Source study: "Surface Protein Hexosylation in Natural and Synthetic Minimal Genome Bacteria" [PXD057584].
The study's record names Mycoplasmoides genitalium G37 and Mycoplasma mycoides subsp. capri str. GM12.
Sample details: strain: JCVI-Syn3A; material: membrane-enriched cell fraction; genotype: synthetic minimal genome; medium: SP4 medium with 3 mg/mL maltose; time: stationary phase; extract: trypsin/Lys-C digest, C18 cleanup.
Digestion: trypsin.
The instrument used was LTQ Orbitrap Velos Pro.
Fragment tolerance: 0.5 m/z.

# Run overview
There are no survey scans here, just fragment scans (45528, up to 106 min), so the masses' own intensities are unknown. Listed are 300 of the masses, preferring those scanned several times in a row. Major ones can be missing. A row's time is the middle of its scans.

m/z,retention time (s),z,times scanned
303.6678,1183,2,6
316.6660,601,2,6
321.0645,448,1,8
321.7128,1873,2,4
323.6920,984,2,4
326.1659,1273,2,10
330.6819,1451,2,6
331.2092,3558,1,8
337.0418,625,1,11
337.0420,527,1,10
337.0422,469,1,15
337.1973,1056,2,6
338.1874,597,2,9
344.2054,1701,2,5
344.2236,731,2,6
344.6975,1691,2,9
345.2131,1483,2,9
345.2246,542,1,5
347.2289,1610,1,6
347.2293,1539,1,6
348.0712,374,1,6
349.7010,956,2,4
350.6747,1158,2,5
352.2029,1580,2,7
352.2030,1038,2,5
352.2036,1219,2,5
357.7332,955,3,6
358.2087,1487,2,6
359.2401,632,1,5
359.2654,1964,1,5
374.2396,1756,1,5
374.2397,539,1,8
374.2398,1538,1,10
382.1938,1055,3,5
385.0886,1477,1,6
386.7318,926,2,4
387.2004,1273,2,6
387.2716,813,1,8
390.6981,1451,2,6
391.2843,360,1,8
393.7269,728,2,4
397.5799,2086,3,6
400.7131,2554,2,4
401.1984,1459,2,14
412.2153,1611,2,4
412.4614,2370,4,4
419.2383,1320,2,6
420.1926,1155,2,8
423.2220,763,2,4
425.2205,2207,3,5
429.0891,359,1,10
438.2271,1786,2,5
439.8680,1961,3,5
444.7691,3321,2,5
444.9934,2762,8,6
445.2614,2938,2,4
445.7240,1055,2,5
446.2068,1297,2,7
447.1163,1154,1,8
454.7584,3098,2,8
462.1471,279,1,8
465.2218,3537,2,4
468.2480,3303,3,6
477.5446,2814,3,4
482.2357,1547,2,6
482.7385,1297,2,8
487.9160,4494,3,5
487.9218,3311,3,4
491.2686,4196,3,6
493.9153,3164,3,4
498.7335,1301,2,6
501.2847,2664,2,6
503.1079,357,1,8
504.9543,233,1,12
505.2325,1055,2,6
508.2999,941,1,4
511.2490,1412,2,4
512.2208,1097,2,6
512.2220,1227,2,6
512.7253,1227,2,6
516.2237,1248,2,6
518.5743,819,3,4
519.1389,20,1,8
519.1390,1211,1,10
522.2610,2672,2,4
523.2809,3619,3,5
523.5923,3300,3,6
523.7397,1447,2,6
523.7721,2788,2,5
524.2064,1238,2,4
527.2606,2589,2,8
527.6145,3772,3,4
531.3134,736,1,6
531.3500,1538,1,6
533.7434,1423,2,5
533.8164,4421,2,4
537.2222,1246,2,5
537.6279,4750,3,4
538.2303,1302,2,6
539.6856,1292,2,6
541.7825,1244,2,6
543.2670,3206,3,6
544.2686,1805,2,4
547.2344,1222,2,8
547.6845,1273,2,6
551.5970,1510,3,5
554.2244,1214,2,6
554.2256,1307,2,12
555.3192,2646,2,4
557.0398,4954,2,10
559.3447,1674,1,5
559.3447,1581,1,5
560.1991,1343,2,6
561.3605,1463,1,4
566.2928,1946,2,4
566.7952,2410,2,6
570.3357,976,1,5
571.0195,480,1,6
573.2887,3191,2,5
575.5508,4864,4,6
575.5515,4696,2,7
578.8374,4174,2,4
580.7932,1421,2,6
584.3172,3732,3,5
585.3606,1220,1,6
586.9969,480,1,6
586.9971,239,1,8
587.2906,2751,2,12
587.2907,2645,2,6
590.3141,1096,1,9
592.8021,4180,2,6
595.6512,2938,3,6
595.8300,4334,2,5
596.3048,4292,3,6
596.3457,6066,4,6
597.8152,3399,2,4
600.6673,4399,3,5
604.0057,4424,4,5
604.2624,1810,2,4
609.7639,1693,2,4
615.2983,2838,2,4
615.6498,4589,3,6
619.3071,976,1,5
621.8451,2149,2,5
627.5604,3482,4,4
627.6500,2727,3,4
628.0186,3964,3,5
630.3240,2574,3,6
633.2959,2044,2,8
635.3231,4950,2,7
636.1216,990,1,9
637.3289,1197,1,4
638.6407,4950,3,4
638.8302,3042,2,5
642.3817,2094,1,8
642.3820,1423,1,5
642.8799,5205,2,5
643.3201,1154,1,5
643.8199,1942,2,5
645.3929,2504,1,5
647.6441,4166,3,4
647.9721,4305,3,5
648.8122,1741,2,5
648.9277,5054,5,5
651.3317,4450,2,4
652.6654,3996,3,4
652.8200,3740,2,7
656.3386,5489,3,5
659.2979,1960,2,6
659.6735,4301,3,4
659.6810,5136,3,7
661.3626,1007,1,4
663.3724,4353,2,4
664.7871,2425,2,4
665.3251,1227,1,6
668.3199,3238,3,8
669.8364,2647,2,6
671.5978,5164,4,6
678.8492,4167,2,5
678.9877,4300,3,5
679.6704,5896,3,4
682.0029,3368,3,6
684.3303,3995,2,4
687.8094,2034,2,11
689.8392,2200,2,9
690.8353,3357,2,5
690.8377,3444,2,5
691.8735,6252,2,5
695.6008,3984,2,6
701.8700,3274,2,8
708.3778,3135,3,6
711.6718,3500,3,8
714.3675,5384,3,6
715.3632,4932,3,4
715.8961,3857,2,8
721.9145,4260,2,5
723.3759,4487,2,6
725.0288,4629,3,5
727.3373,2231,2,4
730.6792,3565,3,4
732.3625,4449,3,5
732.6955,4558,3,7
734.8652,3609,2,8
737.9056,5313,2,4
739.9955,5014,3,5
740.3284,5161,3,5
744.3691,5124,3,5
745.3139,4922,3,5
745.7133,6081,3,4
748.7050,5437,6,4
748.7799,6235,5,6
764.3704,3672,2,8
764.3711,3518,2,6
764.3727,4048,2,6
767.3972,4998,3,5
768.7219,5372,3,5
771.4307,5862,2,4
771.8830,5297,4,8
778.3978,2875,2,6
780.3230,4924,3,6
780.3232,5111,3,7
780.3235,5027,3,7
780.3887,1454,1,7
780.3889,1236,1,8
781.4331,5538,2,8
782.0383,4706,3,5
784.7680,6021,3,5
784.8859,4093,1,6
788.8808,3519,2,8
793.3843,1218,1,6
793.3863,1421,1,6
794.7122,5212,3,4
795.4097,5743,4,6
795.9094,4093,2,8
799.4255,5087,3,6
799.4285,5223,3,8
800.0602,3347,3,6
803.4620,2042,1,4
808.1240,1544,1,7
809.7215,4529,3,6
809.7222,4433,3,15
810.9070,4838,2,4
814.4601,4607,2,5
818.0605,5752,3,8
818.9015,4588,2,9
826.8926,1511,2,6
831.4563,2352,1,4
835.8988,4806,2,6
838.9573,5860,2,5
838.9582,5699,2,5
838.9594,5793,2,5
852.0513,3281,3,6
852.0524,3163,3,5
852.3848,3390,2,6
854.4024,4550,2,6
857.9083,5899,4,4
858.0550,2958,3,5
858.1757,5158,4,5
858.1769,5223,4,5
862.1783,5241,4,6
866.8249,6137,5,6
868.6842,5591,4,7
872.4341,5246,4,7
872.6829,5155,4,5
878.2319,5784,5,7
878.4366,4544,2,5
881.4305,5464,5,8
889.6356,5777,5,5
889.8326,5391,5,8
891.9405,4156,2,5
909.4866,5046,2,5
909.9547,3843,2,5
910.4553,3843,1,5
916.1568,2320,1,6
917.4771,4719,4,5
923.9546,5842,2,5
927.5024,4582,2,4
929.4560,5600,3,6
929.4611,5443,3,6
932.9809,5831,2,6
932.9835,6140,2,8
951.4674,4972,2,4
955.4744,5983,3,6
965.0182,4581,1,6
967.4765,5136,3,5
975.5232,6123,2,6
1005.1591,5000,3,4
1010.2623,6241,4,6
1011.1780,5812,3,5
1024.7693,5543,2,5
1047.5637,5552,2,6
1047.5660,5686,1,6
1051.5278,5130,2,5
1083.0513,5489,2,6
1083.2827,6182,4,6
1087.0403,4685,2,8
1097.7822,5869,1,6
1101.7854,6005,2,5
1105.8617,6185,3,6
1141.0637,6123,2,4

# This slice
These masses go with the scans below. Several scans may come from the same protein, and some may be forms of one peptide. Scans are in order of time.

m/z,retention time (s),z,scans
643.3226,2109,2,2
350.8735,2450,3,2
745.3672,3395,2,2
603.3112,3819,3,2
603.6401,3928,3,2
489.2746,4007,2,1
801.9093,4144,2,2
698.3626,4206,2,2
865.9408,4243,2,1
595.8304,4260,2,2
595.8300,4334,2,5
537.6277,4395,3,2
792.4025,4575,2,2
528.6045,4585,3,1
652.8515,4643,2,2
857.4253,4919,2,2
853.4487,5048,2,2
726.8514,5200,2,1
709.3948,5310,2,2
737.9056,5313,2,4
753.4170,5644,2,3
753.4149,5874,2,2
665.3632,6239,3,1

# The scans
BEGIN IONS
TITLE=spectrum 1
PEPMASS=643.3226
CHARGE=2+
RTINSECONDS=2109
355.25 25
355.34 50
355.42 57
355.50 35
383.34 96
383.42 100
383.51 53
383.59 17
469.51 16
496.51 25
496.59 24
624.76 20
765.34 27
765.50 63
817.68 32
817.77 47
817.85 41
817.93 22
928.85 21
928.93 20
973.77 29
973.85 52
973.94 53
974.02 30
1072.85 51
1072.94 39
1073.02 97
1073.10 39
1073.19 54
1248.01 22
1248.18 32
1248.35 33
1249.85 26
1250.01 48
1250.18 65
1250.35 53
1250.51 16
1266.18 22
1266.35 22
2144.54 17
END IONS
Peaks accounted for: 817.77 (y7); 973.94 (y9 +GV); 1073.02 (y10 +V); 928.85 (b9); 469.51 (b5 or y4-18)
Leading candidate: NVVGVSQDEPNK
Confidence: tentative
Source protein: thioredoxin-dependent peroxiredoxin (TS59_0054, A0AAE2EJN1, Mycoplasma mycoides), if the peptide is right

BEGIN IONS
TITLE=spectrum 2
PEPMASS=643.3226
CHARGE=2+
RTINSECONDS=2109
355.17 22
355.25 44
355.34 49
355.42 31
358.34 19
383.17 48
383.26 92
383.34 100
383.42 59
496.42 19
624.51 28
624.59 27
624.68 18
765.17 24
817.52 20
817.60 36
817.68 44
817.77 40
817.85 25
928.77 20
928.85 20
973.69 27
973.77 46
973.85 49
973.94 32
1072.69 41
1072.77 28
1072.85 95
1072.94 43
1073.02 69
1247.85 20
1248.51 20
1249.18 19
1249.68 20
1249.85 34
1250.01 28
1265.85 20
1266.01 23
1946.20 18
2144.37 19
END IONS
Peaks accounted for: 358.34 (y3 +PNK); 817.68 (y7); 973.85 (y9 +GV); 1072.85 (y10 +V); 928.77 (b9)
Leading candidate: NVVGVSQDEPNK
Confidence: tentative
Source protein: thioredoxin-dependent peroxiredoxin (TS59_0054, A0AAE2EJN1, Mycoplasma mycoides), if the peptide is right

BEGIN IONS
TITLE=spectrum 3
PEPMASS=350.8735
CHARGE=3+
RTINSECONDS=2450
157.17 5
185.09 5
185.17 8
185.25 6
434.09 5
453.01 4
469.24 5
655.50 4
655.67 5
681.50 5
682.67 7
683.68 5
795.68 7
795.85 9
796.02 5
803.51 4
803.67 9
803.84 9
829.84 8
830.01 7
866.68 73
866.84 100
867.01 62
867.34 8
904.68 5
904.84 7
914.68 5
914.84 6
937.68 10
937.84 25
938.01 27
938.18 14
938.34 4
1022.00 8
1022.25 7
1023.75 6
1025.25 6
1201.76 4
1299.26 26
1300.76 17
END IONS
Peaks accounted for: no ion series assigned
Leading candidate: unassigned

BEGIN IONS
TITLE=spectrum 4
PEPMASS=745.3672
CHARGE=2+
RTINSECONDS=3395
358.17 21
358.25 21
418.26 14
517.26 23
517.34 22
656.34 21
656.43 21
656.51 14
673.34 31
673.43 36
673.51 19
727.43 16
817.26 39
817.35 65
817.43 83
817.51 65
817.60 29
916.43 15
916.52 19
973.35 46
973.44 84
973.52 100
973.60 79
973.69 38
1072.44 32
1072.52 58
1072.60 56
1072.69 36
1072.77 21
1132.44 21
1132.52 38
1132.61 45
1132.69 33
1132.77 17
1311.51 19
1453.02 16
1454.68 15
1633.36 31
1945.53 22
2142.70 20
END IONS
Peaks accounted for: 358.17 (y3 +PNK); 817.43 (y7); 916.52 (y8 +V); 973.52 (y9 +G); 1072.52 (y10 +V); 418.26 (b4); 517.26 (b5 +V); 673.43 (b7 +GV); 1132.61 (b11); 656.43 (b7-17)
Leading candidate: GFNVVGVSQDEPNK
Confidence: good
Source protein: thioredoxin-dependent peroxiredoxin (TS59_0054, A0AAE2EJN1, Mycoplasma mycoides)

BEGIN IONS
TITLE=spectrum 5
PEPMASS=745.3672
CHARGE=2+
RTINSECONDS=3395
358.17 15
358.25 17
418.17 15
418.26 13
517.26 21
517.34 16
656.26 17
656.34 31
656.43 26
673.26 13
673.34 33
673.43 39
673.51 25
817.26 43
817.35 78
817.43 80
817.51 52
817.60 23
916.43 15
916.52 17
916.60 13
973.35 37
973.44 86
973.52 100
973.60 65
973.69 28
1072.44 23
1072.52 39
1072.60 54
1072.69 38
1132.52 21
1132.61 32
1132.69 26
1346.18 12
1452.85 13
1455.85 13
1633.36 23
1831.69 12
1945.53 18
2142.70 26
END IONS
Same precursor as scan 4 and at about the same time. The peaks in common include scan 4's b5, b7, b11, y3, y7, y8, y9 and y10.
Peaks accounted for: 358.25 (y3 +PNK); 817.43 (y7); 916.52 (y8 +V); 973.52 (y9 +G); 1072.60 (y10 +V); 418.17 (b4); 517.26 (b5 +V); 673.43 (b7 +GV); 1132.61 (b11); 656.34 (b7-17)
Leading candidate: GFNVVGVSQDEPNK
Confidence: good
Source protein: thioredoxin-dependent peroxiredoxin (TS59_0054, A0AAE2EJN1, Mycoplasma mycoides)

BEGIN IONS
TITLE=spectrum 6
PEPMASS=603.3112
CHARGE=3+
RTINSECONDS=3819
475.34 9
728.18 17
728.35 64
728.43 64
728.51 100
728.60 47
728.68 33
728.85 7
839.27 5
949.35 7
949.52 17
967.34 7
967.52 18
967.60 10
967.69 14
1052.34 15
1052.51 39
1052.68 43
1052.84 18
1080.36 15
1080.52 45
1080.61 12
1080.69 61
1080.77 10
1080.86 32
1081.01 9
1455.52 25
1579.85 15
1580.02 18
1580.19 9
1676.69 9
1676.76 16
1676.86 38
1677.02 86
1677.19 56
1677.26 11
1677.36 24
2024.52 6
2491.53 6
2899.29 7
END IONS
Peaks accounted for: 728.51 (y6); 1580.02 (y15); 1677.02 (y16 +P); 839.27 (y16^2); 967.52 (b10); 1080.69 (b11 +I); 949.52 (b10-18); 475.34 (b10-18^2)
Leading candidate: MPMVLHGGSGIPQEQVK
Confidence: good
Source protein: Fructose-1,6-bisphosphate aldolase, class II (fba, A0AAE2JTJ6, Mycoplasma mycoides)

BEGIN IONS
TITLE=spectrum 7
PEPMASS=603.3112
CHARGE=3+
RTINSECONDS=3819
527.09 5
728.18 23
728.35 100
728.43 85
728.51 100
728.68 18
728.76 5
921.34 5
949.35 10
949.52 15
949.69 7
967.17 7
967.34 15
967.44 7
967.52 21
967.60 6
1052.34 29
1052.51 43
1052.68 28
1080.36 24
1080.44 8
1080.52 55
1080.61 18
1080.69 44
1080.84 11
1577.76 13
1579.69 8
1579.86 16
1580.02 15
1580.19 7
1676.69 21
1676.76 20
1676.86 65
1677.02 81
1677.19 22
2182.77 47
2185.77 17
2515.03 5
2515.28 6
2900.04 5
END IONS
The same precursor as scan 6 and at about the same time. The peaks in common include that scan's b10, b11, y6, y15 and y16.
Peaks accounted for: 728.35 (y6); 1579.86 (y15); 1677.02 (y16 +P); 967.52 (b10); 1080.52 (b11 +I); 949.52 (b10-18)
Leading candidate: MPMVLHGGSGIPQEQVK
Confidence: good
Source protein: Fructose-1,6-bisphosphate aldolase, class II (fba, A0AAE2JTJ6, Mycoplasma mycoides)

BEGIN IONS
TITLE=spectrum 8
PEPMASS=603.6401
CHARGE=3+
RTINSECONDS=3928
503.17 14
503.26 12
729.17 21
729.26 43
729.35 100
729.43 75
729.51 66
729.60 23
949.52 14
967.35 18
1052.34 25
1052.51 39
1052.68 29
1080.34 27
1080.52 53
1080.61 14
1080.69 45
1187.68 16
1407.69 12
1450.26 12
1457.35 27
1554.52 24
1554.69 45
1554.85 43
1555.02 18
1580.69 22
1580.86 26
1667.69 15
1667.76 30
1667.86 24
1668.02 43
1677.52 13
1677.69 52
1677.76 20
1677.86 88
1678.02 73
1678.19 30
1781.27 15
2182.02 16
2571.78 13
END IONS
Peaks accounted for: 503.17 (y4); 729.35 (y6 +PQ(deam)); 1580.86 (y15); 1677.86 (y16 +P); 967.35 (b10); 1080.52 (b11 +I); 949.52 (b10-18); 1407.69 (a14)
Leading candidate: MPMVLHGGSGIPQ(deam)EQVK
Confidence: tentative
Lower-ranked matches: MPMVLHGGSGIPQEQ(deam)VK - speculative
The fragments leave the site open.
Source protein: Fructose-1,6-bisphosphate aldolase, class II (fba, A0AAE2JTJ6, Mycoplasma mycoides), if the peptide is right

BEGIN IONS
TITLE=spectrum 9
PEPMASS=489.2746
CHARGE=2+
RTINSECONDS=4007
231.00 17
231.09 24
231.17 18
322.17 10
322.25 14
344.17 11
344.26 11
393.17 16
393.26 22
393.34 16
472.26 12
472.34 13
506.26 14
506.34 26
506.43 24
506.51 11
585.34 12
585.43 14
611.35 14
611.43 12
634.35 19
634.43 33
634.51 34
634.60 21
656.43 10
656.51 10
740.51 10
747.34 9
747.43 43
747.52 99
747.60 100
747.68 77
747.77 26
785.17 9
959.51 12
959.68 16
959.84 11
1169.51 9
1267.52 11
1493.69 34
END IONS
Peaks accounted for: 322.25 (y2 +FR); 393.26 (y3 +A); 506.34 (y4 +L); 634.51 (y5 +Q); 747.60 (y6 +L); 231.09 (b2 +TE); 344.17 (b3 +L); 472.34 (b4 +Q); 585.43 (b5 +L); 656.43 (b6 +A)
Leading candidate: TELQLAFR
Confidence: firm
Source protein: Fructose-1,6-bisphosphate aldolase, class II (fba, A0AAE2JTJ6, Mycoplasma mycoides)

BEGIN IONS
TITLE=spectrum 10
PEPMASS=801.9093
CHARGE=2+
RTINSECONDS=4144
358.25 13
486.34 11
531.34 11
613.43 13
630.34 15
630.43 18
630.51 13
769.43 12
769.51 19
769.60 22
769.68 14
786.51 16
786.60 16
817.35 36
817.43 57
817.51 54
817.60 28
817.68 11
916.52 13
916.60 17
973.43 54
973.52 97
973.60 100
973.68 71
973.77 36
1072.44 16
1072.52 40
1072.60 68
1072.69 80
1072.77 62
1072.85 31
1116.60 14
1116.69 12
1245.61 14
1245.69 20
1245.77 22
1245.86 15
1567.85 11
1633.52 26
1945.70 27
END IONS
Against scan 4, the neutral mass is about 113.08 Da heavier. The peaks in common include scan 4's y3, y7, y8, y9 and y10. Shifted by that mass: that scan's b4 to 531.34 (b5 here), b5 to 630.43 (b6 here), b7 to 786.60 (b8 here), b11 to 1245.77 (b12 here).
Peaks accounted for: 358.25 (y3 +PNK); 817.43 (y7); 916.60 (y8 +V); 973.60 (y9 +G); 1072.69 (y10 +V); 531.34 (b5); 630.43 (b6 +V); 786.60 (b8 +GV); 1116.60 (b11 +SQD); 1245.77 (b12 +E); 613.43 (b6-17); 769.60 (b8-17)
Leading candidate: LGFNVVGVSQDEPNK
Confidence: good
Source protein: thioredoxin-dependent peroxiredoxin (TS59_0054, A0AAE2EJN1, Mycoplasma mycoides)

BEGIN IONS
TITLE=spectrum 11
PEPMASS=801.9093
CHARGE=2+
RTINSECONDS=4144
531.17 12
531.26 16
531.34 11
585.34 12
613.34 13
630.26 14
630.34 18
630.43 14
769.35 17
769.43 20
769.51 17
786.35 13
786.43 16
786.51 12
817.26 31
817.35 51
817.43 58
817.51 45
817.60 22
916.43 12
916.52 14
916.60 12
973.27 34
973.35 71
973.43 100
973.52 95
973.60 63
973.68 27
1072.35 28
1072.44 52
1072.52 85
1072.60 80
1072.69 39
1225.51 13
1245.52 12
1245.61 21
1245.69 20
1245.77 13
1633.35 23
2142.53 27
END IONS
The same precursor as scan 10 and at about the same time. Shared peaks include that scan's b5, b6, b8, b12, y7, y8, y9 and y10.
Peaks accounted for: 817.43 (y7); 916.52 (y8 +V); 973.43 (y9 +G); 1072.52 (y10 +V); 531.26 (b5); 630.34 (b6 +V); 786.43 (b8 +GV); 1245.61 (b12); 585.34 (y5-17); 613.34 (b6-17); 769.43 (b8-17)
Leading candidate: LGFNVVGVSQDEPNK
Confidence: good
Source protein: thioredoxin-dependent peroxiredoxin (TS59_0054, A0AAE2EJN1, Mycoplasma mycoides)

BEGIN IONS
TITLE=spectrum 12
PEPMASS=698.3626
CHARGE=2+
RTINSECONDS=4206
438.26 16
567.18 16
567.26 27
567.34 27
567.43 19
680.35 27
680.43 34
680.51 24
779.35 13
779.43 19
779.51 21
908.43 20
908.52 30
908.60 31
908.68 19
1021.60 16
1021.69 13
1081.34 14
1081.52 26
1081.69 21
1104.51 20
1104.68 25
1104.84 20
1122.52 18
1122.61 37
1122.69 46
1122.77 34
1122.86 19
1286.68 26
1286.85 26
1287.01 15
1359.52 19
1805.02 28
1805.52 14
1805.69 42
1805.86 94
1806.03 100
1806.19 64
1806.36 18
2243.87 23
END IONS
Peaks accounted for: 438.26 (y3 +YQK); 567.34 (y4 +E); 680.43 (y5 +I); 779.51 (y6 +V); 908.60 (y7 +E); 1021.60 (y8 +L); 1122.69 (y9 +T); 1104.68 (y9-18)
Leading candidate: LC(cam)TLEVIEYQK
Confidence: good
Source protein: thioredoxin-dependent peroxiredoxin (TS59_0054, A0AAE2EJN1, Mycoplasma mycoides)

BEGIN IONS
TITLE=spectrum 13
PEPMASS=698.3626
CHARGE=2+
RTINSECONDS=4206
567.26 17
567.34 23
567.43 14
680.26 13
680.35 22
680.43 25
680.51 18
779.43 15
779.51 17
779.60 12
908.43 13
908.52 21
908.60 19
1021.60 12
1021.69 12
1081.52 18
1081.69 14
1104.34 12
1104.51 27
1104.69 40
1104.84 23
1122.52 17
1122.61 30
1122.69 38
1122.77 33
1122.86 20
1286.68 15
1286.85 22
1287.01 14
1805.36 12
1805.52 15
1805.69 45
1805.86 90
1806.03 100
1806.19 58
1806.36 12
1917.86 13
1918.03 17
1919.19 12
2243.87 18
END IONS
Same precursor as scan 12 and at about the same time. Shared peaks include that scan's y4, y5, y6, y7, y8 and y9.
Peaks accounted for: 567.34 (y4); 680.43 (y5 +I); 779.51 (y6 +V); 908.52 (y7 +E); 1021.60 (y8 +L); 1122.69 (y9 +T); 1104.51 (y9-18 or b9-17)
Leading candidate: LC(cam)TLEVIEYQK
Confidence: good
Source protein: thioredoxin-dependent peroxiredoxin (TS59_0054, A0AAE2EJN1, Mycoplasma mycoides)

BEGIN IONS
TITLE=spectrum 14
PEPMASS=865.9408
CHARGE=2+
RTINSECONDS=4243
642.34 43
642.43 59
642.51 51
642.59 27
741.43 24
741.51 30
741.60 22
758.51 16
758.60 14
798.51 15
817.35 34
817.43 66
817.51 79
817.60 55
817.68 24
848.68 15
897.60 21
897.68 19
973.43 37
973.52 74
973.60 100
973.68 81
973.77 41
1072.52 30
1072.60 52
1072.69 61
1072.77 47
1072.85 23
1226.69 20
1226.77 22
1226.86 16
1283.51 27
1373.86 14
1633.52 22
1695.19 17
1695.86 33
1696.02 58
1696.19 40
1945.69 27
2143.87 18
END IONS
Relative to scan 10, this peptide measures about 128.06 Da heavier. Shared peaks include scan 10's y7, y9 and y10. Shifted by that mass: scan 10's b6 to 758.51 (b7 here), b12 to 1373.86 (b13 here).
Peaks accounted for: 817.51 (y7); 973.60 (y9 +GV); 1072.69 (y10 +V); 758.51 (b7); 1373.86 (b13); 642.43 (b6-17); 741.51 (b7-17); 798.51 (b8-17); 897.60 (b9-17); 1226.77 (b12-18)
Leading candidate: QLGFNVVGVSQDEPNK
Confidence: good
Source protein: thioredoxin-dependent peroxiredoxin (TS59_0054, A0AAE2EJN1, Mycoplasma mycoides)

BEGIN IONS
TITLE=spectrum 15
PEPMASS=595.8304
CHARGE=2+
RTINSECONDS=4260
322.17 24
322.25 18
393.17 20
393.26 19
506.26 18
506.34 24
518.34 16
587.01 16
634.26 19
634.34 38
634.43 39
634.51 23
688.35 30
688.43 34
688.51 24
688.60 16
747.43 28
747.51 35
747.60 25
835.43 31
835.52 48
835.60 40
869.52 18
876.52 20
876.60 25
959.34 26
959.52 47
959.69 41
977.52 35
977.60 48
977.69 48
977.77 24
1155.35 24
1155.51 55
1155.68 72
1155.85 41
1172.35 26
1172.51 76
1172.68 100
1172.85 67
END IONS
Compared with scan 9, the neutral mass is about 213.11 Da heavier. The peaks in common include that scan's y2, y3, y4, y5 and y6. Moved by the same mass: scan 9's b6 to 869.52 (b8 here).
Peaks accounted for: 322.17 (y2 +FR); 393.17 (y3 +A); 506.34 (y4 +L); 634.43 (y5 +Q); 747.51 (y6 +L); 876.60 (y7 +E); 977.60 (y8 +T); 869.52 (b8); 587.01 (p-18^2)
Leading candidate: VNTELQLAFR
Confidence: good
Source protein: Fructose-1,6-bisphosphate aldolase, class II (fba, A0AAE2JTJ6, Mycoplasma mycoides)

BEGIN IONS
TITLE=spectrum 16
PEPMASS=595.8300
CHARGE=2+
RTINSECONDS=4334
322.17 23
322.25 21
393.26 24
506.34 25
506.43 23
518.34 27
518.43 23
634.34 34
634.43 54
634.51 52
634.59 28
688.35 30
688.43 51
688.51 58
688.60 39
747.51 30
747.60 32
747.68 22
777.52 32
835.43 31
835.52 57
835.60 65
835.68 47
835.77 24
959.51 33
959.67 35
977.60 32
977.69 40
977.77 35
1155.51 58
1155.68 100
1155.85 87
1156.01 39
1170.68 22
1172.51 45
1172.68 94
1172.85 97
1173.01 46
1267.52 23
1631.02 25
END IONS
Same precursor as scan 15. Shared peaks include scan 15's y2, y3, y4, y5, y6 and y8.
Peaks accounted for: 322.17 (y2 +FR); 393.26 (y3 +A); 506.34 (y4 +L); 634.43 (y5 +Q); 747.60 (y6 +L); 977.69 (y8 +TE)
Leading candidate: VNTELQLAFR
Confidence: good
Source protein: Fructose-1,6-bisphosphate aldolase, class II (fba, A0AAE2JTJ6, Mycoplasma mycoides)

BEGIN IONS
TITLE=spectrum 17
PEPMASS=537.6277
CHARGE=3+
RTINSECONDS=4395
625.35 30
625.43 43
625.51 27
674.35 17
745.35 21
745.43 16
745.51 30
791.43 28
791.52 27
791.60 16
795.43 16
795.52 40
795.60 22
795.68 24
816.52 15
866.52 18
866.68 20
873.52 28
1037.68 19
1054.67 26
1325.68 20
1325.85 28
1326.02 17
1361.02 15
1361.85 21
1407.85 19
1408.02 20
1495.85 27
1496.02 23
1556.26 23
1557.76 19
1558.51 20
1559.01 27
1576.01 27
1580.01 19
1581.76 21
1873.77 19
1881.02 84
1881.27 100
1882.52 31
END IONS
Peaks accounted for: 625.43 (y6); 795.52 (y8 +GI); 866.68 (y9 +A); 674.35 (b6); 745.51 (b7 +A); 816.52 (b8 +A); 873.52 (b9 +G); 1408.02 (b14)
Leading candidate: (cam)-TGITMLAAGIGNIHGK
Confidence: speculative
Source protein: Fructose-1,6-bisphosphate aldolase, class II (fba, A0AAE2JTJ6, Mycoplasma mycoides), if the peptide is right

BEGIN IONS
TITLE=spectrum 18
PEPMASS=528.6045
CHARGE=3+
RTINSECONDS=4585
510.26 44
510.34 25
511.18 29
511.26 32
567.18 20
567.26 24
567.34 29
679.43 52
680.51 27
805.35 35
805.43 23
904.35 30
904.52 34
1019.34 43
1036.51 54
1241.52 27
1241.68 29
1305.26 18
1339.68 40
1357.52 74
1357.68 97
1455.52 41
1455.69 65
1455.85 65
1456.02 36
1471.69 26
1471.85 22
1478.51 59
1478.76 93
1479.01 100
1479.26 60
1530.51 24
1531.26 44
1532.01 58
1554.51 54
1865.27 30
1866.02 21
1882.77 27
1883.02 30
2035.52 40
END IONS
Peaks accounted for: 567.34 (y4); 805.35 (b7); 904.52 (b8 +V)
Leading candidate: TSLC(cam)TLEVIEYQK
Confidence: good
Source protein: thioredoxin-dependent peroxiredoxin (TS59_0054, A0AAE2EJN1, Mycoplasma mycoides)

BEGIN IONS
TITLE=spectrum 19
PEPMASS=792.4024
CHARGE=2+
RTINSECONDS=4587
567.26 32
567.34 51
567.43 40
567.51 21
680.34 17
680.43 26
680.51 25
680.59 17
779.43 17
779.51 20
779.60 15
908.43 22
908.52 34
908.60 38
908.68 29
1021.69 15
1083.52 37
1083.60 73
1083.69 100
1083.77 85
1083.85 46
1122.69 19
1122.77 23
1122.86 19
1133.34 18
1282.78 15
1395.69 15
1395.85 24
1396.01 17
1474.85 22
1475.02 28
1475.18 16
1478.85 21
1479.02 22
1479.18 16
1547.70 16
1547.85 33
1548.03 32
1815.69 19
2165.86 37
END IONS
Relative to scan 12, this peptide measures about 188.08 Da heavier. The peaks in common include that scan's y4, y5, y6, y7, y8 and y9.
Peaks accounted for: 567.34 (y4); 680.43 (y5 +I); 779.51 (y6 +V); 908.60 (y7 +E); 1021.69 (y8 +L); 1122.77 (y9 +T); 1282.78 (y10 +C(cam)); 1395.85 (y11 +L)
Leading candidate: TSLC(cam)TLEVIEYQK
Confidence: good
Source protein: thioredoxin-dependent peroxiredoxin (TS59_0054, A0AAE2EJN1, Mycoplasma mycoides)

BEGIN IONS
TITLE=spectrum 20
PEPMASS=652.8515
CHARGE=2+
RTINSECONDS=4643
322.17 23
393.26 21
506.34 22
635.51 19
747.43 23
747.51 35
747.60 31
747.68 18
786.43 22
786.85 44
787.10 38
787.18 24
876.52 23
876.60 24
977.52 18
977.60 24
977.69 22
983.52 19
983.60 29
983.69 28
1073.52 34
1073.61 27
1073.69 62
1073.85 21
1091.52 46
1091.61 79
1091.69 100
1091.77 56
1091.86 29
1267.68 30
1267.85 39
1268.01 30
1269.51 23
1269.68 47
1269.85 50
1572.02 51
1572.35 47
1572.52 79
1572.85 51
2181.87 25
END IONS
Relative to scan 15, this peptide measures about 114.04 Da heavier. The peaks in common include scan 15's y2, y3, y4, y6, y7 and y8. Shifted by that mass: that scan's b8 to 983.60 (b9 here).
Peaks accounted for: 322.17 (y2 +FR); 393.26 (y3 +A); 506.34 (y4 +L); 747.51 (y6 +LQ); 876.60 (y7 +E); 977.60 (y8 +T); 1091.69 (y9 +N); 983.60 (b9); 1073.61 (y9-18)
Leading candidate: NVNTELQLAFR
Confidence: good
Source protein: Fructose-1,6-bisphosphate aldolase, class II (fba, A0AAE2JTJ6, Mycoplasma mycoides)

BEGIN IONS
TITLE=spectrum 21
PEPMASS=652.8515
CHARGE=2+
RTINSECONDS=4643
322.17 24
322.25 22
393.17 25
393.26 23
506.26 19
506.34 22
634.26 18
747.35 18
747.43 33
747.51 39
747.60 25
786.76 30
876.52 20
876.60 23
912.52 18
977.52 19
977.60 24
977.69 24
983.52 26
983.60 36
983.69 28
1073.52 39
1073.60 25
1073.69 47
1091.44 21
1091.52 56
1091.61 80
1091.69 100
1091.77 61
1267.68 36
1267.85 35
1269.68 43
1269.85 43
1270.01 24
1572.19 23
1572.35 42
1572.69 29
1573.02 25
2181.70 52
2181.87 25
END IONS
The same precursor as scan 20 and at about the same time. The peaks in common include that scan's b9, y2, y3, y4, y6, y7, y8 and y9.
Peaks accounted for: 322.17 (y2 +FR); 393.17 (y3 +A); 506.34 (y4 +L); 634.26 (y5 +Q); 747.51 (y6 +L); 876.60 (y7 +E); 977.69 (y8 +T); 1091.69 (y9 +N); 912.52 (b8); 983.60 (b9 +A); 1073.60 (y9-18)
Leading candidate: NVNTELQLAFR
Confidence: firm
Source protein: Fructose-1,6-bisphosphate aldolase, class II (fba, A0AAE2JTJ6, Mycoplasma mycoides)

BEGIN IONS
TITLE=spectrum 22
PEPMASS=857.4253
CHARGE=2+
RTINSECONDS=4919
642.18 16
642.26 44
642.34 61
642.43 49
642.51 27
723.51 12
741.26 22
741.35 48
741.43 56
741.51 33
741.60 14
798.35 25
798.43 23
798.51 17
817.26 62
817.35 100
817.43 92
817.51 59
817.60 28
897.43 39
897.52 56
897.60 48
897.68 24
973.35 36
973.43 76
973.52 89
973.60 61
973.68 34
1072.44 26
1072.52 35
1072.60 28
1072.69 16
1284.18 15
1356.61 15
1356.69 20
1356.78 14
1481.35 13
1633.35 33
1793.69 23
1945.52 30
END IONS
Compared with scan 14, this peptide measures about 17.03 Da lighter. Recurring here: that scan's y7, y9 and y10. Shifted by that mass: scan 14's b7 to 741.43, b13 to 1356.69.
Peaks accounted for: 817.35 (y7); 973.52 (y9 +GV); 1072.52 (y10 +V); 642.34 (b6); 741.43 (b7 +V); 798.35 (b8 +G); 897.52 (b9 +V); 1356.69 (b13); 723.51 (b7-18)
Leading candidate: (pyro)-QLGFNVVGVSQDEPNK
Confidence: good
Source protein: thioredoxin-dependent peroxiredoxin (TS59_0054, A0AAE2EJN1, Mycoplasma mycoides)

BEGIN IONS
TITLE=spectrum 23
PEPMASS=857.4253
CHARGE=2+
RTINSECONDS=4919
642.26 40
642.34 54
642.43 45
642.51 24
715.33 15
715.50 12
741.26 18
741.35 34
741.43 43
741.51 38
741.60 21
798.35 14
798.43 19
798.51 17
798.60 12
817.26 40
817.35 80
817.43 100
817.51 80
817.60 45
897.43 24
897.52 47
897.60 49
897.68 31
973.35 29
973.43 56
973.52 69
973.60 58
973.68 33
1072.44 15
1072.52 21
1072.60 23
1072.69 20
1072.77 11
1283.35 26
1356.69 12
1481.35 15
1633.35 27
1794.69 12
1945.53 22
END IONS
The same precursor as scan 22 and at about the same time. Recurring here: that scan's b6, b7, b8, b9, b13, y7, y9 and y10.
Peaks accounted for: 817.43 (y7); 973.52 (y9 +GV); 1072.60 (y10 +V); 642.34 (b6); 741.43 (b7 +V); 798.43 (b8 +G); 897.60 (b9 +V); 1356.69 (b13)
Leading candidate: (pyro)-QLGFNVVGVSQDEPNK
Confidence: good
Source protein: thioredoxin-dependent peroxiredoxin (TS59_0054, A0AAE2EJN1, Mycoplasma mycoides)

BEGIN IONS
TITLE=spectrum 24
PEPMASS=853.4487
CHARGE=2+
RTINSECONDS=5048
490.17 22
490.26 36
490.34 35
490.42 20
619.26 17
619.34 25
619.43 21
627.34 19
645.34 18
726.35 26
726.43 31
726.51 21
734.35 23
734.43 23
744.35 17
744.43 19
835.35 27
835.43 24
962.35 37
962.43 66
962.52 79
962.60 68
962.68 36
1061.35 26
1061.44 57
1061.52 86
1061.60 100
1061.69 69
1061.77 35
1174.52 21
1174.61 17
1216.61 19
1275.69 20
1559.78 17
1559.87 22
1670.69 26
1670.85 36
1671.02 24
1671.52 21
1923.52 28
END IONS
Peaks accounted for: 490.26 (y4); 619.34 (y5 +E); 734.43 (y6 +D); 962.52 (y8 +LD); 1061.60 (y9 +V); 1174.52 (y10 +I); 1275.69 (y11 +T); 645.34 (b6); 744.43 (b7 +V); 1216.61 (b11); 1559.87 (b14 +PFV); 627.34 (b6-18); 726.43 (b7-18)
Leading candidate: LTSETIVLDDEPFVK
Confidence: firm
Source protein: thioredoxin-dependent peroxiredoxin (TS59_0054, A0AAE2EJN1, Mycoplasma mycoides)

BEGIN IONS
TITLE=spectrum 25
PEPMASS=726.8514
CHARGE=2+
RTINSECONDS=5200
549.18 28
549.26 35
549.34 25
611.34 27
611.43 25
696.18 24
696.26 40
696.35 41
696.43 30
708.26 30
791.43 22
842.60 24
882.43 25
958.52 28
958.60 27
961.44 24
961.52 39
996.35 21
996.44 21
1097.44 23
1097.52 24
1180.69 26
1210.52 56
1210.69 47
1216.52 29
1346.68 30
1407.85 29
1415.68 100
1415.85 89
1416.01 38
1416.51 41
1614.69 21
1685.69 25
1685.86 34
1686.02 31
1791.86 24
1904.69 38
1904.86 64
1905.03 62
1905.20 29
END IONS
Peaks accounted for: 549.26 (y5); 696.35 (y6 +F); 882.43 (y7 +W); 996.35 (y8 +N); 1097.52 (y9 +T); 1210.52 (y10 +L); 961.52 (b8)
Leading candidate: LELTNWFGC(cam)QGK
Confidence: good
Source protein: Fructose-1,6-bisphosphate aldolase, class II (fba, A0AAE2JTJ6, Mycoplasma mycoides)

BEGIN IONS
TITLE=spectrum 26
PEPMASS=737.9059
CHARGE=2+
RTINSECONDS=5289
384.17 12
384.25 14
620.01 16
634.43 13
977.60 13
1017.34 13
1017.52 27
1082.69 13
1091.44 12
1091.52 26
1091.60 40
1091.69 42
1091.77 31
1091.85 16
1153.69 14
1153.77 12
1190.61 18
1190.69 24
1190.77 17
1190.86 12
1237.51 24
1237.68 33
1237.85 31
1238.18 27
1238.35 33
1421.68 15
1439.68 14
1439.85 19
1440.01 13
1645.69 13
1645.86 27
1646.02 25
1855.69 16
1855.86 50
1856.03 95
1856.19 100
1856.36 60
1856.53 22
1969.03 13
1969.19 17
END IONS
Peaks accounted for: 634.43 (y5); 977.60 (y8 +TEL); 1091.69 (y9 +N); 1190.69 (y10 +V); 384.25 (b3 +(cam)-INV); 1082.69 (b9); 1153.69 (b10 +A)
Leading candidate: (cam)-INVNTELQLAFR
Confidence: speculative
Source protein: Fructose-1,6-bisphosphate aldolase, class II (fba, A0AAE2JTJ6, Mycoplasma mycoides), if the peptide is right

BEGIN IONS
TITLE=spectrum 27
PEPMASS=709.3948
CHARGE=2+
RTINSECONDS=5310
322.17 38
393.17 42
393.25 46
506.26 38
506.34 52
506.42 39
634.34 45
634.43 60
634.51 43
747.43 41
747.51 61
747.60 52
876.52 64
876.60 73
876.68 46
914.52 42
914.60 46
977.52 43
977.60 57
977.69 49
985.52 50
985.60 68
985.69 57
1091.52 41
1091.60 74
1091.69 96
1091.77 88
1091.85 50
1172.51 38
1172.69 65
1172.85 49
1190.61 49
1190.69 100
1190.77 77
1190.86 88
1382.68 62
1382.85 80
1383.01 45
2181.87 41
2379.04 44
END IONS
Relative to scan 20, this peptide measures about 113.09 Da heavier. Recurring here: scan 20's y2, y3, y4, y6, y7, y8 and y9.
Peaks accounted for: 322.17 (y2 +FR); 393.25 (y3 +A); 506.34 (y4 +L); 634.43 (y5 +Q); 747.51 (y6 +L); 876.60 (y7 +E); 977.60 (y8 +T); 1091.69 (y9 +N); 1190.69 (y10 +V)
Leading candidate: INVNTELQLAFR
Confidence: firm
Source protein: Fructose-1,6-bisphosphate aldolase, class II (fba, A0AAE2JTJ6, Mycoplasma mycoides)

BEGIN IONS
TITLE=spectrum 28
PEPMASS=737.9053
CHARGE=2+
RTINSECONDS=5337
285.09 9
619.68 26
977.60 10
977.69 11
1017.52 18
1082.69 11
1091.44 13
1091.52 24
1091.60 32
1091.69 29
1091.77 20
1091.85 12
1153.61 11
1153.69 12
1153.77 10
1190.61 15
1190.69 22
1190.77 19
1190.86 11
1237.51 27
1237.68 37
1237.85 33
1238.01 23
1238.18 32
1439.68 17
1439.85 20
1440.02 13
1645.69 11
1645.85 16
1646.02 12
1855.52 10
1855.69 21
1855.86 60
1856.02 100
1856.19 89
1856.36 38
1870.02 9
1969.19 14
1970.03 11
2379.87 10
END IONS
Peaks accounted for: 977.69 (y8); 1091.60 (y9 +N); 1190.69 (y10 +V); 285.09 (b2 +(cam)-IN); 1082.69 (b9); 1153.69 (b10 +A)
Leading candidate: (cam)-INVNTELQLAFR
Confidence: speculative
Source protein: Fructose-1,6-bisphosphate aldolase, class II (fba, A0AAE2JTJ6, Mycoplasma mycoides), if the peptide is right

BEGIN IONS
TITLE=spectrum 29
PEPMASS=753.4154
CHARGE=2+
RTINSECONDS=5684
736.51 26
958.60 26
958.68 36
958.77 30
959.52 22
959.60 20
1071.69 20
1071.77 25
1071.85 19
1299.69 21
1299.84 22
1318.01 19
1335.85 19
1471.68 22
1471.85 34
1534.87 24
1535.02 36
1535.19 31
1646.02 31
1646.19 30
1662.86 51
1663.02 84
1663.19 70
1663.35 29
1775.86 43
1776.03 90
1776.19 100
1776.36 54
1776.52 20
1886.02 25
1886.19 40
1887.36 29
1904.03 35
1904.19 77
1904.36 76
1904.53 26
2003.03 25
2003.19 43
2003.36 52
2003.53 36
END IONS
Peaks accounted for: 958.68 (y8); 1071.77 (y9 +L); 1318.01 (y11 +FV); 1299.84 (y11-18)
Leading candidate: STFVLDNQLN(deam)LLK
Confidence: speculative
Lower-ranked matches: STFVLDNQ(deam)LNLLK - speculative; STFVLDN(deam)QLNLLK - speculative
The fragments leave the site open.
Source protein: thioredoxin-dependent peroxiredoxin (TS59_0054, A0AAE2EJN1, Mycoplasma mycoides), if the peptide is right

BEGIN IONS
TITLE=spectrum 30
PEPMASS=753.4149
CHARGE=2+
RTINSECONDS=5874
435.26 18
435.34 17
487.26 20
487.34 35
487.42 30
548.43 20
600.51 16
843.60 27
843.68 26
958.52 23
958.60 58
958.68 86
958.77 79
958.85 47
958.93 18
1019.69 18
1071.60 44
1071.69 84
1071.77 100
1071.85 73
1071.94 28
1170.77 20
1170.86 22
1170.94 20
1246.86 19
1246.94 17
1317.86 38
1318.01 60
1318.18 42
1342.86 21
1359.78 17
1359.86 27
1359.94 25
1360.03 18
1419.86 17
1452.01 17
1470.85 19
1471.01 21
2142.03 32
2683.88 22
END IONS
Peaks accounted for: 487.34 (y4); 600.51 (y5 +L); 843.60 (y7 +NQ(deam)); 958.68 (y8 +D); 1071.77 (y9 +L); 1170.86 (y10 +V); 1318.01 (y11 +F); 435.26 (b4); 548.43 (b5 +L); 1019.69 (b9); 1246.86 (b11 +NL); 1359.86 (b12 +L); 1342.86 (b12-17)
Leading candidate: STFVLDNQ(deam)LNLLK
Confidence: tentative
Lower-ranked matches: STFVLDN(deam)QLNLLK - tentative
The fragments leave the site open.
Source protein: thioredoxin-dependent peroxiredoxin (TS59_0054, A0AAE2EJN1, Mycoplasma mycoides)

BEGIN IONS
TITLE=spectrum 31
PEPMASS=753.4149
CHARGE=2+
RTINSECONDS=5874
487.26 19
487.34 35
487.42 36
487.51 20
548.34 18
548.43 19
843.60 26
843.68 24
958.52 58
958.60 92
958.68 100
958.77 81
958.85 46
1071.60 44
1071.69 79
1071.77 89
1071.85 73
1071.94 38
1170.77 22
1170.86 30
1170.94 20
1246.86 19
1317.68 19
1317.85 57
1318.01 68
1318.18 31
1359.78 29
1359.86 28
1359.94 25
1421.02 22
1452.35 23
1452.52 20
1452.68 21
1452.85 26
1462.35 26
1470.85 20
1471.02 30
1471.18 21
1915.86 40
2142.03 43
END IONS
Peaks accounted for: 487.42 (y4); 843.60 (y7 +N(deam)QL); 958.68 (y8 +D); 1071.77 (y9 +L); 1170.86 (y10 +V); 1318.01 (y11 +F); 548.43 (b5); 1246.86 (b11); 1359.78 (b12 +L)
Leading candidate: STFVLDN(deam)QLNLLK
Confidence: tentative
Lower-ranked matches: STFVLDNQ(deam)LNLLK - tentative
The fragments leave the site open.
Source protein: thioredoxin-dependent peroxiredoxin (TS59_0054, A0AAE2EJN1, Mycoplasma mycoides)

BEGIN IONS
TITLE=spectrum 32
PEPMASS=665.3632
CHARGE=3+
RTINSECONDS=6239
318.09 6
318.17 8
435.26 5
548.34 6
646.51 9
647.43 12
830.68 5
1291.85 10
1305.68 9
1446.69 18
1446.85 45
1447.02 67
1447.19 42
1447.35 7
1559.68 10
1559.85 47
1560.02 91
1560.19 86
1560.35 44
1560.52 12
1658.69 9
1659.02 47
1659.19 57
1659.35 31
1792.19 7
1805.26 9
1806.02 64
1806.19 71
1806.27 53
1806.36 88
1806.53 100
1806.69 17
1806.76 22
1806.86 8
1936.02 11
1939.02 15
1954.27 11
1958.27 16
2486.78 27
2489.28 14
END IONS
Peaks accounted for: no ion series assigned
Leading candidate: unknown

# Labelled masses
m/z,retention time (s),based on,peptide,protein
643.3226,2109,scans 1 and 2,NVVGVSQDEPNK (uncertain),"thioredoxin-dependent peroxiredoxin (A0AAE2EJN1), if the peptide is right"
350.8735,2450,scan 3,unassigned,-
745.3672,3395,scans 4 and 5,GFNVVGVSQDEPNK,thioredoxin-dependent peroxiredoxin (A0AAE2EJN1)
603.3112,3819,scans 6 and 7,MPMVLHGGSGIPQEQVK,fba
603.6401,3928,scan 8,MPMVLHGGSGIPQ(deam)EQVK (uncertain),"fba, if the peptide is right"
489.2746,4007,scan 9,TELQLAFR,fba
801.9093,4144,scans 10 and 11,LGFNVVGVSQDEPNK,thioredoxin-dependent peroxiredoxin (A0AAE2EJN1)
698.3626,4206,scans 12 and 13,LC(cam)TLEVIEYQK,thioredoxin-dependent peroxiredoxin (A0AAE2EJN1)
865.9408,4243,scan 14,QLGFNVVGVSQDEPNK,thioredoxin-dependent peroxiredoxin (A0AAE2EJN1)
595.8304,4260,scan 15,VNTELQLAFR,fba
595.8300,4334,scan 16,VNTELQLAFR,fba
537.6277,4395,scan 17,(cam)-TGITMLAAGIGNIHGK (only a guess),"fba, if the peptide is right"
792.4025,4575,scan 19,TSLC(cam)TLEVIEYQK,thioredoxin-dependent peroxiredoxin (A0AAE2EJN1)
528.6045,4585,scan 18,TSLC(cam)TLEVIEYQK,thioredoxin-dependent peroxiredoxin (A0AAE2EJN1)
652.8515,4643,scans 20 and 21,NVNTELQLAFR,fba
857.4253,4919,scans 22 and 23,(pyro)-QLGFNVVGVSQDEPNK,thioredoxin-dependent peroxiredoxin (A0AAE2EJN1)
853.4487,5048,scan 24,LTSETIVLDDEPFVK,thioredoxin-dependent peroxiredoxin (A0AAE2EJN1)
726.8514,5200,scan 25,LELTNWFGC(cam)QGK,fba
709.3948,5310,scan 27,INVNTELQLAFR,fba
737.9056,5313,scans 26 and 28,(cam)-INVNTELQLAFR (only a guess),"fba, if the peptide is right"
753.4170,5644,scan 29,STFVLDNQLN(deam)LLK (only a guess),"thioredoxin-dependent peroxiredoxin (A0AAE2EJN1), if the peptide is right"
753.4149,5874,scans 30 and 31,STFVLDNQ(deam)LNLLK (site uncertain),thioredoxin-dependent peroxiredoxin (A0AAE2EJN1)
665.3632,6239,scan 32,unassigned,-

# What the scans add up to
- Scans 4, 5, 10, 11, 12, 13, 14, 18, 19, 22, 23, 24, 30 and 31: 7 peptides of thioredoxin-dependent peroxiredoxin (TS59_0054, A0AAE2EJN1, Mycoplasma mycoides). These scans cover residues 35-47, 54-69, 97-111 and 115-127 of its 149 residues. Scans 1, 2 and 29 may belong here too.
- Scans 6, 7, 9, 15, 16, 20, 21, 25 and 27: 6 peptides of Fructose-1,6-bisphosphate aldolase, class II (fba, A0AAE2JTJ6, Mycoplasma mycoides). These scans cover residues 209-225, 235-246 and 284-295 of its 297 residues. Scans 8, 17, 26 and 28 may belong here too.